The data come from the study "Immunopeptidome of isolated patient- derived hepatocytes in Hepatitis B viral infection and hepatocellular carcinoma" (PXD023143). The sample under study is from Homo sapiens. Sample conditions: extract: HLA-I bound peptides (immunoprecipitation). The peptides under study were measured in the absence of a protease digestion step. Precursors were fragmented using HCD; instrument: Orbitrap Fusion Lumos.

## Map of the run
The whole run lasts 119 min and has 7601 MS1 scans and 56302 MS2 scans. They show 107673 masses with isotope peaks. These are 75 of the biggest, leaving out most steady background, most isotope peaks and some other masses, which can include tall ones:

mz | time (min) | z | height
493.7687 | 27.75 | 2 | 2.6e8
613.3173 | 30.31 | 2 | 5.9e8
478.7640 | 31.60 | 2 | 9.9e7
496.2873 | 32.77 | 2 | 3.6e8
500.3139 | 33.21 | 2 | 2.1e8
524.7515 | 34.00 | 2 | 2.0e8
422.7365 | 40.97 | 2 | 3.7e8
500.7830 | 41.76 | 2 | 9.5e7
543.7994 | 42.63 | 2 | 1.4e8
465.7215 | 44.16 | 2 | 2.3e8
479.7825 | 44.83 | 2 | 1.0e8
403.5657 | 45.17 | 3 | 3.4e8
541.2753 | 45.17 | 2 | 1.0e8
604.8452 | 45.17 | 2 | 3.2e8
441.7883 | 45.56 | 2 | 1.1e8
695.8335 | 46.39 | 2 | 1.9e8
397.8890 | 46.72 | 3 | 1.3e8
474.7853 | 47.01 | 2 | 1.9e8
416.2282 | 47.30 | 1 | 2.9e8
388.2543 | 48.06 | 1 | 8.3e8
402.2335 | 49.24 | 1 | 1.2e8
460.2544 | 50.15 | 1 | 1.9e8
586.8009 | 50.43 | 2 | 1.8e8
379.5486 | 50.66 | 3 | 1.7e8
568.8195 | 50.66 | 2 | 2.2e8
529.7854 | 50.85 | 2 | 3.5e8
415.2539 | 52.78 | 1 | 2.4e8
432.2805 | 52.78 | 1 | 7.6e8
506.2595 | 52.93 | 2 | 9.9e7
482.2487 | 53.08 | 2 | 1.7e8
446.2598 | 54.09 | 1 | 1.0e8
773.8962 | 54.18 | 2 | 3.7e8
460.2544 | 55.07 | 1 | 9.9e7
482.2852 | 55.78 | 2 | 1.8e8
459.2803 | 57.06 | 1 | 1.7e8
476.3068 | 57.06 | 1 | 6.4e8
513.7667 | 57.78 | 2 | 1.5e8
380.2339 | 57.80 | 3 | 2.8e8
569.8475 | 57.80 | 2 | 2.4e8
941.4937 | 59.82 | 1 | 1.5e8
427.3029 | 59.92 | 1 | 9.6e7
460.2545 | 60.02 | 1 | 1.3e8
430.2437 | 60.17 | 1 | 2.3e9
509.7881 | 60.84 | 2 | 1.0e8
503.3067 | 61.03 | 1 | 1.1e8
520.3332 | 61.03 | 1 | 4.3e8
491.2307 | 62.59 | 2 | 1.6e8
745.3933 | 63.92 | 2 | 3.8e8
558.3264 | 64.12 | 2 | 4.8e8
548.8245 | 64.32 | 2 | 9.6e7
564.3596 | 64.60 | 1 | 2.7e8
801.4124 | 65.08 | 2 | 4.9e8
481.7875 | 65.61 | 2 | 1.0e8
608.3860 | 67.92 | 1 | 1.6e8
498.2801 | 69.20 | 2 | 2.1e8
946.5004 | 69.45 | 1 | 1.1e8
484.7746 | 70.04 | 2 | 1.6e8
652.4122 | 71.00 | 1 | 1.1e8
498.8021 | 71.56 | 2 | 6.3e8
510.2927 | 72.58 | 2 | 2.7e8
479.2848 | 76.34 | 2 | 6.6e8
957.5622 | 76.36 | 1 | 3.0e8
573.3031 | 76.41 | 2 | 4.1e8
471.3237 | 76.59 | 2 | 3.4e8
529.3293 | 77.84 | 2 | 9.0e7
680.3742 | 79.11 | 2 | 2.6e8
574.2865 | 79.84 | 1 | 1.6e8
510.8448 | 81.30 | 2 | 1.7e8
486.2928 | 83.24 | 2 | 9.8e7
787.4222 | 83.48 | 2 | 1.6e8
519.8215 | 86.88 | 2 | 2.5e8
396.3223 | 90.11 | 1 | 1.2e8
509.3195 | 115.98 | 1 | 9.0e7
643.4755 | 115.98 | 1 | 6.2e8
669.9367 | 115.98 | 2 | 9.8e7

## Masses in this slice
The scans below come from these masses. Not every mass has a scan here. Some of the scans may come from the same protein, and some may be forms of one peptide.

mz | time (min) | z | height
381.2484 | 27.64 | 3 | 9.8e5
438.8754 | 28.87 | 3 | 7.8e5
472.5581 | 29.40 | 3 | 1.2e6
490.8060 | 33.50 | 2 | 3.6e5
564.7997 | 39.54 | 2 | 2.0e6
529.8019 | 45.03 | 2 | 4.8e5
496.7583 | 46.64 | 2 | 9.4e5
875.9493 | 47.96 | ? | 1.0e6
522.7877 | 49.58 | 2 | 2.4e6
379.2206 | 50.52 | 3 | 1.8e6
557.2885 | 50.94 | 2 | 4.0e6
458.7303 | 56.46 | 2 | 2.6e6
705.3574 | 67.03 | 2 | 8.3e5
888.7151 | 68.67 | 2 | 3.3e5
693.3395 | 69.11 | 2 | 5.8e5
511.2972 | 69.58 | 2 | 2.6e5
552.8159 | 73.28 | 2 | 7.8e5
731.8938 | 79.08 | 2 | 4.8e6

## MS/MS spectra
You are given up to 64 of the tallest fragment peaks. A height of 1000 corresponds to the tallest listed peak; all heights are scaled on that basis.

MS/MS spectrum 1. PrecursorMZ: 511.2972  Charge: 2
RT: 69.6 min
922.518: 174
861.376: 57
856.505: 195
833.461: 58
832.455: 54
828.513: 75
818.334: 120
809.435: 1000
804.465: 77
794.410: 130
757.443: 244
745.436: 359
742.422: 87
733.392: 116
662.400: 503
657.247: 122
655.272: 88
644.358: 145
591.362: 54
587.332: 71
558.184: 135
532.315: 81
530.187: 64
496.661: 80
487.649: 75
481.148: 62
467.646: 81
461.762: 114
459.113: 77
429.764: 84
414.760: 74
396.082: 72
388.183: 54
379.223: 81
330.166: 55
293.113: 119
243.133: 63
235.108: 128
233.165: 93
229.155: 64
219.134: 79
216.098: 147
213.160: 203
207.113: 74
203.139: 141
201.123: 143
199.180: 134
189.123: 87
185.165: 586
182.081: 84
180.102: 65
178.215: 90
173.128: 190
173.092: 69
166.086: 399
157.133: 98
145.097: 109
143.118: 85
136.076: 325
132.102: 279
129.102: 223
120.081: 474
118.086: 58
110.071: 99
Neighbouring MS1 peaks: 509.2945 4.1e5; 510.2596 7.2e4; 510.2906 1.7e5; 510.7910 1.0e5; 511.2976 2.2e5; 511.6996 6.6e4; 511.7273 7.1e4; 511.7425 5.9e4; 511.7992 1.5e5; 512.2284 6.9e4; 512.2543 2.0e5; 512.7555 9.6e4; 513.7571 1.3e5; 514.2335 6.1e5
Fragment matches:
120.081: imm(F)
166.086: y1
185.165: a2
213.160: b2
379.223: b7++
429.764: y8-CH4SO++
461.762: y8++
587.332: b5
591.362: y5
662.400: y6
745.436: y7-CH4SO
757.443: b7
809.435: y7
828.513: a8
856.505: b8
922.518: y8
Leading candidate: VLM[Oxidation]ARLGVF 0.99
From: Protein transport protein Sec23B (SEC23B, Q15437)

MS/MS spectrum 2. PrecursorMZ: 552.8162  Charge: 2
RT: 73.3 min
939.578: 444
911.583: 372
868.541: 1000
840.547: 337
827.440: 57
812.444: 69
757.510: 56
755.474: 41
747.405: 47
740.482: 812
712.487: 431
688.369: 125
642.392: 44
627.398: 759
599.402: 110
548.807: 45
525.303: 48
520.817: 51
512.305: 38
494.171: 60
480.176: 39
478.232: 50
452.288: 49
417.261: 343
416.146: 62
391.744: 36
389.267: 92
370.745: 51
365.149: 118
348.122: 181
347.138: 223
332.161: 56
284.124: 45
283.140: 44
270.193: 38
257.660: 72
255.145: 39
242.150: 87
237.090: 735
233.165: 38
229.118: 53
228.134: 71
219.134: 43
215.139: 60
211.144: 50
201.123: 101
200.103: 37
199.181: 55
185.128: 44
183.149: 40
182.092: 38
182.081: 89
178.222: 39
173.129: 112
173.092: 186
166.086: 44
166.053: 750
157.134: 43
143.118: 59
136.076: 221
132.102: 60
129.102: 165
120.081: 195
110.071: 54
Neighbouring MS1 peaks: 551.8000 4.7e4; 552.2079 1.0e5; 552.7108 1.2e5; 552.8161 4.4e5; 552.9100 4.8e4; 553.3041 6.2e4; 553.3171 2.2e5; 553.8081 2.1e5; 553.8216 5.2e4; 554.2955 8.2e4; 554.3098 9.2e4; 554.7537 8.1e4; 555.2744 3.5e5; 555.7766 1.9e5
Fragment matches:
120.081: imm(F)
166.053: y1
173.092: y2-CH4SO
183.149: internal PL-CO
200.103: internal QA
211.144: internal PL
237.090: y2
242.150: internal IQ
257.660: b4++
270.193: b2
347.138: y3-H2O
348.122: y3-NH3
365.149: y3
370.745: b6++
389.267: a3
417.261: b3
452.288: internal PLIQ
478.232: y4
520.817: parent-CH4SO++
599.402: a5
627.398: b5
688.369: y6
712.487: a6
740.482: b6
840.547: a7
868.541: b7
911.583: a8
939.578: b8
Leading candidate: RLFPLIQAM[Oxidation] 0.99
From: Polyadenylate-binding protein 1 (PABPC1, P11940) (or a close relative)

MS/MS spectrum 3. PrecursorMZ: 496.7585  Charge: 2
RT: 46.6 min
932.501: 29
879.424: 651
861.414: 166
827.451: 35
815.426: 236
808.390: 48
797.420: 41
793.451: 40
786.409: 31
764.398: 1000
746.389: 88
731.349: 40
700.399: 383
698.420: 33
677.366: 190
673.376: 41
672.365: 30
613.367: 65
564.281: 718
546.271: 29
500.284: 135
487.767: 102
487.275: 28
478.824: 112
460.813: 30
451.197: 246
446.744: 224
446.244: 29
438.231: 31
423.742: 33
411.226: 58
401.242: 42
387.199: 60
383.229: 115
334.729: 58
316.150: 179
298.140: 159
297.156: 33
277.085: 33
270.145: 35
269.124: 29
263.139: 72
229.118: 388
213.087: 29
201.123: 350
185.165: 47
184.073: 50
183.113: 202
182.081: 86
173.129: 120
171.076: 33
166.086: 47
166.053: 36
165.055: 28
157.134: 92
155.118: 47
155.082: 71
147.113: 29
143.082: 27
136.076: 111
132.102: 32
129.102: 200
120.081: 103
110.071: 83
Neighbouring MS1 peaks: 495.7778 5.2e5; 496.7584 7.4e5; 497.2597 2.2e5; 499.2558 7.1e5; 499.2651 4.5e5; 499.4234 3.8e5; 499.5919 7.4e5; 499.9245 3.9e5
Fragment matches:
166.053: y1
201.123: a2
229.118: b2
277.085: y2-H2O
298.140: b3-H2O
316.150: b3
387.199: y3-CH4SO
411.226: b4-H2O
451.197: y3
500.284: y4-CH4SO
546.271: y4-H2O
564.281: y4
613.367: y5-CH4SO
677.366: y5
698.420: b6
700.399: y6-CH4SO
746.389: y6-H2O
764.398: y6
815.426: y7-CH4SO
861.414: y7-H2O
879.424: y7
Leading candidate: LDSLIREM[Oxidation] 0.99
From: Desmoplakin (DSP, P15924)

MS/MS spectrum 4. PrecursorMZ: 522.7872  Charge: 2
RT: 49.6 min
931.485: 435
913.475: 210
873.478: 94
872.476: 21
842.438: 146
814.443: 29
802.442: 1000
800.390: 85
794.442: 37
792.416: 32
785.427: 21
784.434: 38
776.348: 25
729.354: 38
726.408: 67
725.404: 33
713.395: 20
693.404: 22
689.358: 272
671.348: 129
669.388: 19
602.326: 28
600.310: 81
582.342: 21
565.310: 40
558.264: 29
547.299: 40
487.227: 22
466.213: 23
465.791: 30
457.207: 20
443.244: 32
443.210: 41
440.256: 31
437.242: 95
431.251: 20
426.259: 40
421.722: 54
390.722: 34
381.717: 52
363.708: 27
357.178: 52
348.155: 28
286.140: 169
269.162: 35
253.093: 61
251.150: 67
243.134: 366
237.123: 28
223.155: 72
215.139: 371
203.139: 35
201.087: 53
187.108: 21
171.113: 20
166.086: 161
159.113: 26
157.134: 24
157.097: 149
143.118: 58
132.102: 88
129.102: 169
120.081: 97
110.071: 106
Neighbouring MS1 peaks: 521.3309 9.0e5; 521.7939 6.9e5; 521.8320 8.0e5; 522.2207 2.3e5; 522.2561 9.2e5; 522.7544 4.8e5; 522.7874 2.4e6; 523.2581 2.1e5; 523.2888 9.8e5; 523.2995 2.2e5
Fragment matches:
132.102: y1
201.087: internal EA
203.139: y2
215.139: a2
243.134: b2
421.722: b7++
487.227: internal SRNE
602.326: y5
671.348: y6-H2O
689.358: y6
713.395: b6
784.434: y7-H2O
802.442: y7
814.443: a7
842.438: b7
913.475: b8
931.485: y8
Leading candidate: IELSRNEAL 0.75 or IEISRNEAL 0.25
The I/L forms fit the peaks equally well.
From: Plastin-3 (PLS3, P13797) (or a close relative)

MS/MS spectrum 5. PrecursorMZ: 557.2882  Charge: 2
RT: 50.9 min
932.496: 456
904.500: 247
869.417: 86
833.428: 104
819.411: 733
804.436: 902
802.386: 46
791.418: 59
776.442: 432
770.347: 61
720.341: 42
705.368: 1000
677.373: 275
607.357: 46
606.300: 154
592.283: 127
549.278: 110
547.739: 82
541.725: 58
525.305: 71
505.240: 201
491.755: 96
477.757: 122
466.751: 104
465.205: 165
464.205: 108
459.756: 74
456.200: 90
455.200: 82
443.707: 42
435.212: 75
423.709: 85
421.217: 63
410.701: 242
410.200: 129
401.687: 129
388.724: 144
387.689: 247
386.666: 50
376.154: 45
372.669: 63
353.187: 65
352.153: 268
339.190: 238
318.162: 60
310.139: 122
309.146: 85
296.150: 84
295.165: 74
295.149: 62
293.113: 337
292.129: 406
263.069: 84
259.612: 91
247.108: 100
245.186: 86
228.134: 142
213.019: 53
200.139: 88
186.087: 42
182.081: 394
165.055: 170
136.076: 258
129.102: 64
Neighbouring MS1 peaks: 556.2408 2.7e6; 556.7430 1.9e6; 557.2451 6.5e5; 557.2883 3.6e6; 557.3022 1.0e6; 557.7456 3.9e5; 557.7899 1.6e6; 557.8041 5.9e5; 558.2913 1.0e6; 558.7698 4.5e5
Fragment matches:
136.076: imm(Y)
182.081: y1
295.165: y2
353.187: b6++
421.217: b3
466.751: b8++
549.278: b4
606.300: b5
677.373: a6
705.368: b6
791.418: a7
802.386: b7-NH3
819.411: b7
904.500: a8
932.496: b8
Leading candidate: TRYQGVNLY 0.95
From: Polyadenylate-binding protein 1 (PABPC1, P11940)

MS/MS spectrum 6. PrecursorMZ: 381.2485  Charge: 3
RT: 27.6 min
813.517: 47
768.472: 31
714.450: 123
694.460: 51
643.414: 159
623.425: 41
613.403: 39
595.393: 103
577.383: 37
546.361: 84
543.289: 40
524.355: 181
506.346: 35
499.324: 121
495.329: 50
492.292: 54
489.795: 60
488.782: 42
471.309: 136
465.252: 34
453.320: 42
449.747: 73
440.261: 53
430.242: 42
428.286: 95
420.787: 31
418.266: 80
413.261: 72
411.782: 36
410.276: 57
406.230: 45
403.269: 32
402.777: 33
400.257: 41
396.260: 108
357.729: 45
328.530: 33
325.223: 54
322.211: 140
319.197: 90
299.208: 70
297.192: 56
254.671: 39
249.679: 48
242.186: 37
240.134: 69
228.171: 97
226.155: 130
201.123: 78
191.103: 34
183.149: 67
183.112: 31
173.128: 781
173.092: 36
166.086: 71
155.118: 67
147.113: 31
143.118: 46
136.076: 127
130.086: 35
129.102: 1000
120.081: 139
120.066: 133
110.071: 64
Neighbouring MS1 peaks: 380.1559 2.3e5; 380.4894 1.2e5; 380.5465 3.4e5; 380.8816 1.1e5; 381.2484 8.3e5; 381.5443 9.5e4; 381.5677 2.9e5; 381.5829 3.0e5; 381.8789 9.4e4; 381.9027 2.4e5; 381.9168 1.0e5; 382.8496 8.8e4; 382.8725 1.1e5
Fragment matches:
120.066: y1
173.092: y2-H2O
173.128: a2
183.112: b2-H2O
191.103: y2
201.123: b2
297.192: internal APK
299.208: internal KVA
319.197: y3
322.211: y6++
325.223: internal PKV
357.729: y7++
396.260: internal KVAP
400.257: y4-H2O
403.269: b8-H2O++
410.276: b4-H2O
418.266: y4
428.286: b4
453.320: internal PKVK
471.309: y9++
499.324: b5
524.355: internal PKVKA
546.361: y5
643.414: y6
714.450: y7
813.517: y8
Leading candidate: SLKVAPKVKAT 0.99
From: Cytochrome b-c1 complex subunit 2, mitochondrial (UQCRC2, P22695)

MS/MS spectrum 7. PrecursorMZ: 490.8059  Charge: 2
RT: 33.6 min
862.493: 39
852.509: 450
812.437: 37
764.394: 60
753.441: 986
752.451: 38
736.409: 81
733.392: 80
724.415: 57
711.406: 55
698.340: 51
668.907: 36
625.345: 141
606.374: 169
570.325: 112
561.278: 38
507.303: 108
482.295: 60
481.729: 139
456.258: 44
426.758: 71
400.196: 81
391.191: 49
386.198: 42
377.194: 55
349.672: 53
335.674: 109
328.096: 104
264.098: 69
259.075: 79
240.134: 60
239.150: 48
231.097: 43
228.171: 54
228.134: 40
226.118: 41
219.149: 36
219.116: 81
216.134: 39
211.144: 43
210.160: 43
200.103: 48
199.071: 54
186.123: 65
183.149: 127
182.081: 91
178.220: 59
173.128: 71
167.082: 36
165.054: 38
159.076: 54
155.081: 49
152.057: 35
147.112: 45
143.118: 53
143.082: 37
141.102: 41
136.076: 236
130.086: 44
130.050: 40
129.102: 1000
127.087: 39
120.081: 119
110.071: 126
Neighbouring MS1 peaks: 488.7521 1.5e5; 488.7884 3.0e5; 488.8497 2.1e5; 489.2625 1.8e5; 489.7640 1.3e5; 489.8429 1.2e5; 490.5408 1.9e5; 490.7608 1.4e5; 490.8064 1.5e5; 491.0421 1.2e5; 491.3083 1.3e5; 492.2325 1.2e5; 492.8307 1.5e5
Fragment matches:
120.081: imm(F)
129.102: y1-H2O
130.086: y1-NH3
147.112: y1
210.160: b2-H2O
211.144: b2-NH3
228.171: b2
426.758: y7++
482.295: parent-NH3++
507.303: y4
606.374: y5
736.409: y6-NH3
753.441: y6
852.509: y7
Leading candidate: KVFVGRFK 0.95
From: Polyadenylate-binding protein 1 (PABPC1, P11940) (or a close relative)

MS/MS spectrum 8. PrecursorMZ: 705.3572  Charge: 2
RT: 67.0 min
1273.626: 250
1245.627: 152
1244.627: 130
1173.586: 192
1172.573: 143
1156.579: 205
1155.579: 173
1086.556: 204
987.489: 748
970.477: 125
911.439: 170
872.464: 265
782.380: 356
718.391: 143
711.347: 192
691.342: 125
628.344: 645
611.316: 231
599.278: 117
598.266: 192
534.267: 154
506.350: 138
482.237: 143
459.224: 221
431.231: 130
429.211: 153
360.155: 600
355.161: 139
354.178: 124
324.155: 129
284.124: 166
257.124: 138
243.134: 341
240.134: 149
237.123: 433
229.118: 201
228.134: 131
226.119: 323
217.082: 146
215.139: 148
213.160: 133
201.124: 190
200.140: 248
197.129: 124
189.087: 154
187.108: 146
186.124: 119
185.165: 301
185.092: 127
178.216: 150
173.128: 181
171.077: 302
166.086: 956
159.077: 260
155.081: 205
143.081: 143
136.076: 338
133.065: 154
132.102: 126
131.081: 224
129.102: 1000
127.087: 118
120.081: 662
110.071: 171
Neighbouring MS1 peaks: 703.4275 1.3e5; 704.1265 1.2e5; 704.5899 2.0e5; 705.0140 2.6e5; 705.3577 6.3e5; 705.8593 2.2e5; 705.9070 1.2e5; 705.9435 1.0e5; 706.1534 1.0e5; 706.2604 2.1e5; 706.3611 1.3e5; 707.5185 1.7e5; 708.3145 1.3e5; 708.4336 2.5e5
Fragment matches:
120.081: imm(F)
166.086: y1
200.140: b2
237.123: y2
324.155: y3
354.178: internal QQP
360.155: internal PFD
429.211: internal ATQQ
459.224: internal PFDV
611.316: b6-NH3
628.344: b6
782.380: y7
872.464: b8
987.489: b9
1086.556: b10
1155.579: b11-H2O
1156.579: b11-H2O 13C
1173.586: b11
1244.627: b12
1245.627: b12 13C
Leading candidate: AKATQQPFDVSAF 0.99
From: Cytochrome b-c1 complex subunit 2, mitochondrial (UQCRC2, P22695)

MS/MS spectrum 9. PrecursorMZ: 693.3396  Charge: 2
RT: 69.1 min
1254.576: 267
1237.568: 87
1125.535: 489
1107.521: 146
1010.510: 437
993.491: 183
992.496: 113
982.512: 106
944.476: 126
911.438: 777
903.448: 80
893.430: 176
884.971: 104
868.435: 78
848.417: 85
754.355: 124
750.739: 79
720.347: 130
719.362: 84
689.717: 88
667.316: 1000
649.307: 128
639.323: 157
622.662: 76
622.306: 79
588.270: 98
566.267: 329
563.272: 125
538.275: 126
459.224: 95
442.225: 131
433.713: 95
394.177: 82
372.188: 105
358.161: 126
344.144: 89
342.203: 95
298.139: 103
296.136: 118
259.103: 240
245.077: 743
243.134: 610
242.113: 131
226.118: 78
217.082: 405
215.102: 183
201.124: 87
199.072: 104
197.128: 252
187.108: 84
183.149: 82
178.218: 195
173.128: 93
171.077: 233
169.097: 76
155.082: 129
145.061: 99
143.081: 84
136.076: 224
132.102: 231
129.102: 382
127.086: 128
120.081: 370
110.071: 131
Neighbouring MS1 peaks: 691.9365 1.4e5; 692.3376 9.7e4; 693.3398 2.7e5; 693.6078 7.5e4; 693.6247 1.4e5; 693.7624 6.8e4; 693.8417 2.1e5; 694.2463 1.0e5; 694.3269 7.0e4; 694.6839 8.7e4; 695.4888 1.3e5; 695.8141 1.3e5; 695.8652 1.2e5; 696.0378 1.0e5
Fragment matches:
110.071: imm(H)
120.081: imm(F)
132.102: y1
145.061: b2
187.108: internal VD-CO
215.102: internal VD
217.082: internal DE-CO
243.134: y2-H2O
245.077: internal DE
259.103: b3
296.136: internal GHT
344.144: internal VDE
358.161: y3-H2O
372.188: b4
459.224: internal PFVD
538.275: a6
563.272: b11++
566.267: b6
588.270: internal PFVDE
622.306: y5
639.323: a7
649.307: b7-H2O
667.316: b7
719.362: y6
893.430: b9-H2O
911.438: b9
982.512: a10
992.496: b10-H2O
1010.510: b10
1107.521: b11-H2O
1125.535: b11
1254.576: b12
Leading candidate: SGNLGHTPFVDEL 0.99
From: Cytochrome b-c1 complex subunit 2, mitochondrial (UQCRC2, P22695)

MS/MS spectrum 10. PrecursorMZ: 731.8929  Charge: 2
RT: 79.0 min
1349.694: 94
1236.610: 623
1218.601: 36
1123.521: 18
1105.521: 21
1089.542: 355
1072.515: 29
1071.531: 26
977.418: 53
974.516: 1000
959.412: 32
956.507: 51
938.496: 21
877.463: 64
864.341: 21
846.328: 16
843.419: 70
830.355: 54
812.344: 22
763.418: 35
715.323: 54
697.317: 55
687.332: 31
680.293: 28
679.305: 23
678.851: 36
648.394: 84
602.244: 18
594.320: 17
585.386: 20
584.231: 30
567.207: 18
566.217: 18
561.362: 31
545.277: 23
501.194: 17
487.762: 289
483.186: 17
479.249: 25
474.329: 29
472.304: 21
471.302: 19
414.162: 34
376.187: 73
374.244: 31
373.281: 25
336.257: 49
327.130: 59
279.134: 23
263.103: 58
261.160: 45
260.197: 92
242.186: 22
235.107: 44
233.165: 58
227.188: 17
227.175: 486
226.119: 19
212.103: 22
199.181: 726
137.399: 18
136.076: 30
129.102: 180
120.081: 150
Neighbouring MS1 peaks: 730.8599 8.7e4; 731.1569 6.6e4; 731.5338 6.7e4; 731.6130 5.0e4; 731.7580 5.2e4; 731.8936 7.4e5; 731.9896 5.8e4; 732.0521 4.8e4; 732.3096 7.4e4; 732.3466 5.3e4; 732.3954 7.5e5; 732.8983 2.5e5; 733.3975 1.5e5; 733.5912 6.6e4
Fragment matches:
120.081: imm(F)
199.181: a2
212.103: internal PN
227.175: b2
233.165: internal LF-CO
235.107: internal FD-CO
242.186: y2-H2O
260.197: y2
261.160: internal LF
263.103: internal FD
327.130: internal DPN
373.281: y3
374.244: b3
376.187: internal LFD
414.162: internal PNDS
474.329: y4
479.249: y9-NH3++
487.762: y9++
501.194: internal PNDSS
545.277: y10++
561.362: y5
602.244: internal PNDSST
648.394: y6
763.418: y7
877.463: y8
956.507: y9-H2O
974.516: y9
1071.531: y10-H2O
1089.542: y10
1218.601: y11-H2O
1236.610: y11
1349.694: y12
Leading candidate: ILFDPNDSSTLKL 0.99
From: UDP-glucuronosyltransferase 2B10 (UGT2B10, P36537)

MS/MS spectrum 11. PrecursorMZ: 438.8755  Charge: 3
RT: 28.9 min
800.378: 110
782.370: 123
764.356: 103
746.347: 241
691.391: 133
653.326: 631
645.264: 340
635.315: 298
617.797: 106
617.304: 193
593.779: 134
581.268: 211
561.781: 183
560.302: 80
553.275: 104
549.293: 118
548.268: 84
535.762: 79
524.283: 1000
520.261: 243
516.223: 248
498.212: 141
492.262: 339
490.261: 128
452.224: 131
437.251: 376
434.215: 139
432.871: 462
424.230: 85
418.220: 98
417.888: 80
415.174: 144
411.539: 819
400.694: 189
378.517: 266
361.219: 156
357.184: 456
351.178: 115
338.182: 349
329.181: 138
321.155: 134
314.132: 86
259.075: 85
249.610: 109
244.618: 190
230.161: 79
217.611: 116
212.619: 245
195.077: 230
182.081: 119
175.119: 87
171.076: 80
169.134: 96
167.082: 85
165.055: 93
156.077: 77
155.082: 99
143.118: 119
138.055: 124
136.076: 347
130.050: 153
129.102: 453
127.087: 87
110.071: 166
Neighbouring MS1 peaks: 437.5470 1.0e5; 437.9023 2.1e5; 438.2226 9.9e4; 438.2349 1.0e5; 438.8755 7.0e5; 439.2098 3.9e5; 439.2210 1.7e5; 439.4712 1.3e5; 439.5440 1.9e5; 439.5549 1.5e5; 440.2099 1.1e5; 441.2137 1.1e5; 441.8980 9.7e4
Fragment matches:
136.076: imm(Y)
182.081: y1
259.075: b2-NH3
321.155: y2-NH3
338.182: y2
415.174: b3-NH3
432.871: parent-H2O+++
437.251: y3
516.223: b4-NH3
520.261: y8++
524.283: y4
561.781: y9-CH4SO++
593.779: y9++
635.315: y5-H2O
645.264: b5-NH3
653.326: y5
764.356: y6-H2O
782.370: y6
Leading candidate: QM[Oxidation]RTEESVRY 0.99
From: Desmoplakin (DSP, P15924)

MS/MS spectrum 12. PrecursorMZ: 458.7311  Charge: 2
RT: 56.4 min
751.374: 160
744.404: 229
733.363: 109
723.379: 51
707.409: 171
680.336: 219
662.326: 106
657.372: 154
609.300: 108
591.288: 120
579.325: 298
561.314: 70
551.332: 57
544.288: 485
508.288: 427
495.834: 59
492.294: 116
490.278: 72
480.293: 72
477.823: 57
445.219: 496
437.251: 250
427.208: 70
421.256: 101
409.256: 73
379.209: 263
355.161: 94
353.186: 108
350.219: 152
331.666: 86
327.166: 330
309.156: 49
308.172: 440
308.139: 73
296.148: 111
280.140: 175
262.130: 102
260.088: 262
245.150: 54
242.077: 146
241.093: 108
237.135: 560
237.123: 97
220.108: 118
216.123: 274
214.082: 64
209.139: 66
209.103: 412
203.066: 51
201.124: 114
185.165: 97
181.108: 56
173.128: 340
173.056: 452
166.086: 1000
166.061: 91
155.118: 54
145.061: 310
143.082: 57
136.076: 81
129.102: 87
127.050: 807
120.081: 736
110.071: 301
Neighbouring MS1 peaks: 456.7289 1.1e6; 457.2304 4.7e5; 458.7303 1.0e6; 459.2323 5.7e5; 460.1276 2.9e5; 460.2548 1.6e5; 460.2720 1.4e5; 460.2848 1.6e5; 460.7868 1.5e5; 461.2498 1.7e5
Fragment matches:
110.071: imm(H)
120.081: imm(F)
143.082: internal AA
145.061: a2
166.086: y1
173.056: b2
173.128: internal SL-CO
181.108: internal HA-CO
201.124: internal SL
203.066: internal DS
209.103: internal HA
209.139: internal VH-CO
237.123: y2
237.135: internal VH
242.077: b3-H2O
260.088: b3
280.140: internal HAA
296.148: b6-H2O++
308.172: internal VHA
331.666: b7-H2O++
350.219: internal LVH
355.161: b4-H2O
379.209: internal VHAA
421.256: internal LVHA
427.208: y4-H2O
437.251: internal SLVH
445.219: y4
544.288: y5
591.288: b6-H2O
609.300: b6
657.372: y6
662.326: b7-H2O
680.336: b7
723.379: a8
733.363: b8-H2O
744.404: y7
751.374: b8
Leading candidate: GDSLVHAAF 0.99
From: Cytochrome b-c1 complex subunit 2, mitochondrial (UQCRC2, P22695)

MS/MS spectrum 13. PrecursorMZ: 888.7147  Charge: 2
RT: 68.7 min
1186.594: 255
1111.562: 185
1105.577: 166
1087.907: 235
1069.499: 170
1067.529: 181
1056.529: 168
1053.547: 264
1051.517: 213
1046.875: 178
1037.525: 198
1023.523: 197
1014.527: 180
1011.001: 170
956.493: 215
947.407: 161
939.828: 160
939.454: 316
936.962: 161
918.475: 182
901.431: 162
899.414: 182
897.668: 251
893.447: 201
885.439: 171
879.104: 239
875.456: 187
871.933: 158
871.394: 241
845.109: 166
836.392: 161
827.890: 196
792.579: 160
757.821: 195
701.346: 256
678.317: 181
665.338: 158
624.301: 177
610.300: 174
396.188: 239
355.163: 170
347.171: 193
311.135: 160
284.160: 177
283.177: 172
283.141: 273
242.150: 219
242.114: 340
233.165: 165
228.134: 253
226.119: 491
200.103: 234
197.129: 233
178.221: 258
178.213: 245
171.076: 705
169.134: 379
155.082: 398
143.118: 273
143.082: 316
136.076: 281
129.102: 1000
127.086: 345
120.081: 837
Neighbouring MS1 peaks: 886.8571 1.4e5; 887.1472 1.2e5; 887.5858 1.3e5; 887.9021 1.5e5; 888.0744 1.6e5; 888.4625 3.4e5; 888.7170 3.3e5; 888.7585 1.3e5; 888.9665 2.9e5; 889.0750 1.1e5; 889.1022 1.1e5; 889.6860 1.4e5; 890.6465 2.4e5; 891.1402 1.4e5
Fragment matches: no ion series assigned
Leading candidate: no confident match

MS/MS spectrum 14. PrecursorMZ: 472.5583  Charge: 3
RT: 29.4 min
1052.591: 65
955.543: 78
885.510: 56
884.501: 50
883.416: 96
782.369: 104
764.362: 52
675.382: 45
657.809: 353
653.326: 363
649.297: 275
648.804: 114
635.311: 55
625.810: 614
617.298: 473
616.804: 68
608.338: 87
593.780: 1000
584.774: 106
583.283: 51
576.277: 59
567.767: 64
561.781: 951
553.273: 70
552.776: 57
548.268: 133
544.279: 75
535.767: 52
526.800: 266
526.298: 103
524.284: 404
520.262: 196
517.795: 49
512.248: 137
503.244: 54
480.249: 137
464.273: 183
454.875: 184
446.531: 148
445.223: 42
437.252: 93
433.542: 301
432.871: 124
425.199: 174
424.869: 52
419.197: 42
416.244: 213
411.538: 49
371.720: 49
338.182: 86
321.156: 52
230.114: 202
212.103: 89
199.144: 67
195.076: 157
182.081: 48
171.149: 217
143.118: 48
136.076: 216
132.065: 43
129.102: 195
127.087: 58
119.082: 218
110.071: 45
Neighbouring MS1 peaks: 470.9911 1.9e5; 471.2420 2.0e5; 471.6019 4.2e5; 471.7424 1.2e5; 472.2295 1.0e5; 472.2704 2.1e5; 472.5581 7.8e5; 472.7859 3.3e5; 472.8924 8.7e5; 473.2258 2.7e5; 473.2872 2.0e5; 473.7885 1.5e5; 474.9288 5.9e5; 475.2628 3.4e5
Relative to scan 11, this peptide measures about 101.05 Da heavier. Shared peaks include scan 11's y1, y2, y3, y4, y5, y6, y8++ and y9++.
Fragment matches:
136.076: imm(Y)
182.081: y1
212.103: b2-H2O
230.114: b2
321.156: y2-NH3
338.182: y2
437.252: y3
520.262: y8++
524.284: y4
561.781: y9-CH4SO++
584.774: y9-H2O++
593.780: y9++
625.810: y10-CH4SO++
635.311: y5-H2O
648.804: y10-H2O++
649.297: y10-NH3++
653.326: y5
657.809: y10++
764.362: y6-H2O
782.369: y6
883.416: y7
Leading candidate: TQM[Oxidation]RTEESVRY 0.99
From: Desmoplakin (DSP, P15924)

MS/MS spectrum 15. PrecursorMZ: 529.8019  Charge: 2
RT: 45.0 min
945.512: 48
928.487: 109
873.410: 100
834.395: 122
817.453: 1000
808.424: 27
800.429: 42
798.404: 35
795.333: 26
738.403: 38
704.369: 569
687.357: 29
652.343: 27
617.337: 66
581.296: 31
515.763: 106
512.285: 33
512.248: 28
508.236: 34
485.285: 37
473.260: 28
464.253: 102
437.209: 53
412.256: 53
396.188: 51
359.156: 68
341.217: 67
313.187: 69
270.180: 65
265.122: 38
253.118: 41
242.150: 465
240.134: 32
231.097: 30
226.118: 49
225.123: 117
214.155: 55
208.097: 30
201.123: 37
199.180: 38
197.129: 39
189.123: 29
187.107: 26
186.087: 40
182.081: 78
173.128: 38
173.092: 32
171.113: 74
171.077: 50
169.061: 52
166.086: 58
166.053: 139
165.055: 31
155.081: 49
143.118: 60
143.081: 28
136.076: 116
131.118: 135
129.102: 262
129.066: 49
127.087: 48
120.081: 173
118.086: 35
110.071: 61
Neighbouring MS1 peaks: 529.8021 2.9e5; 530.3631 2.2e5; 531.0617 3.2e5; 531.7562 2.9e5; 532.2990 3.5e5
Fragment matches:
173.128: internal IS-CO
201.123: internal IS
214.155: a2
225.123: b2-NH3
242.150: b2
464.253: b8++
473.260: y8++
485.285: y4-H2O
617.337: y5
652.343: b6-H2O
704.369: y6
800.429: y7-NH3
817.453: y7
928.487: y8-NH3
945.512: y8
Leading candidate: LQISNNRTL 0.99
From: Desmoplakin (DSP, P15924)

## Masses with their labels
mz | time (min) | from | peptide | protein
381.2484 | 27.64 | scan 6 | SLKVAPKVKAT | UQCRC2
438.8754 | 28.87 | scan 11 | QM[Oxidation]RTEESVRY | DSP
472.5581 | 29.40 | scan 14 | TQM[Oxidation]RTEESVRY | DSP
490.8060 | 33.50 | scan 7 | KVFVGRFK | PABPC1 (or a close relative)
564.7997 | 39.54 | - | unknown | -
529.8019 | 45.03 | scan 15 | LQISNNRTL | DSP
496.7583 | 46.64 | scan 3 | LDSLIREM[Oxidation] | DSP
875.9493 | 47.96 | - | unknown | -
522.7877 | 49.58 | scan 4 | IELSRNEAL (I or L uncertain) | PLS3 (or a close relative)
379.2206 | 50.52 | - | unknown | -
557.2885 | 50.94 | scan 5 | TRYQGVNLY | PABPC1
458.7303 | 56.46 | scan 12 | GDSLVHAAF | UQCRC2
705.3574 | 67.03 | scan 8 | AKATQQPFDVSAF | UQCRC2
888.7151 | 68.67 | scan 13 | unknown | -
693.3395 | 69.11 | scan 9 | SGNLGHTPFVDEL | UQCRC2
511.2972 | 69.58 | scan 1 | VLM[Oxidation]ARLGVF | SEC23B
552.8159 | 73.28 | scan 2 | RLFPLIQAM[Oxidation] | PABPC1 (or a close relative)
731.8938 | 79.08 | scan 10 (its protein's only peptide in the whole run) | ILFDPNDSSTLKL | UGT2B10 (rests on one peptide)

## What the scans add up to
- Scans 2, 5 and 7: 3 peptides of Polyadenylate-binding protein 1 (PABPC1, P11940). These scans cover residues 167-174, 289-297 and 565-573 of its 636 residues. 2 of the peptides could also come from a close relative.
- Scans 3, 11, 14 and 15: 4 peptides of Desmoplakin (DSP, P15924). These scans cover residues 121-128, 1455-1465 and 1756-1764 of its 2871 residues.
- Scans 6, 8, 9 and 12: 4 peptides of Cytochrome b-c1 complex subunit 2, mitochondrial (UQCRC2, P22695). These scans cover residues 15-25, 263-271, 314-326 and 441-453 of its 453 residues.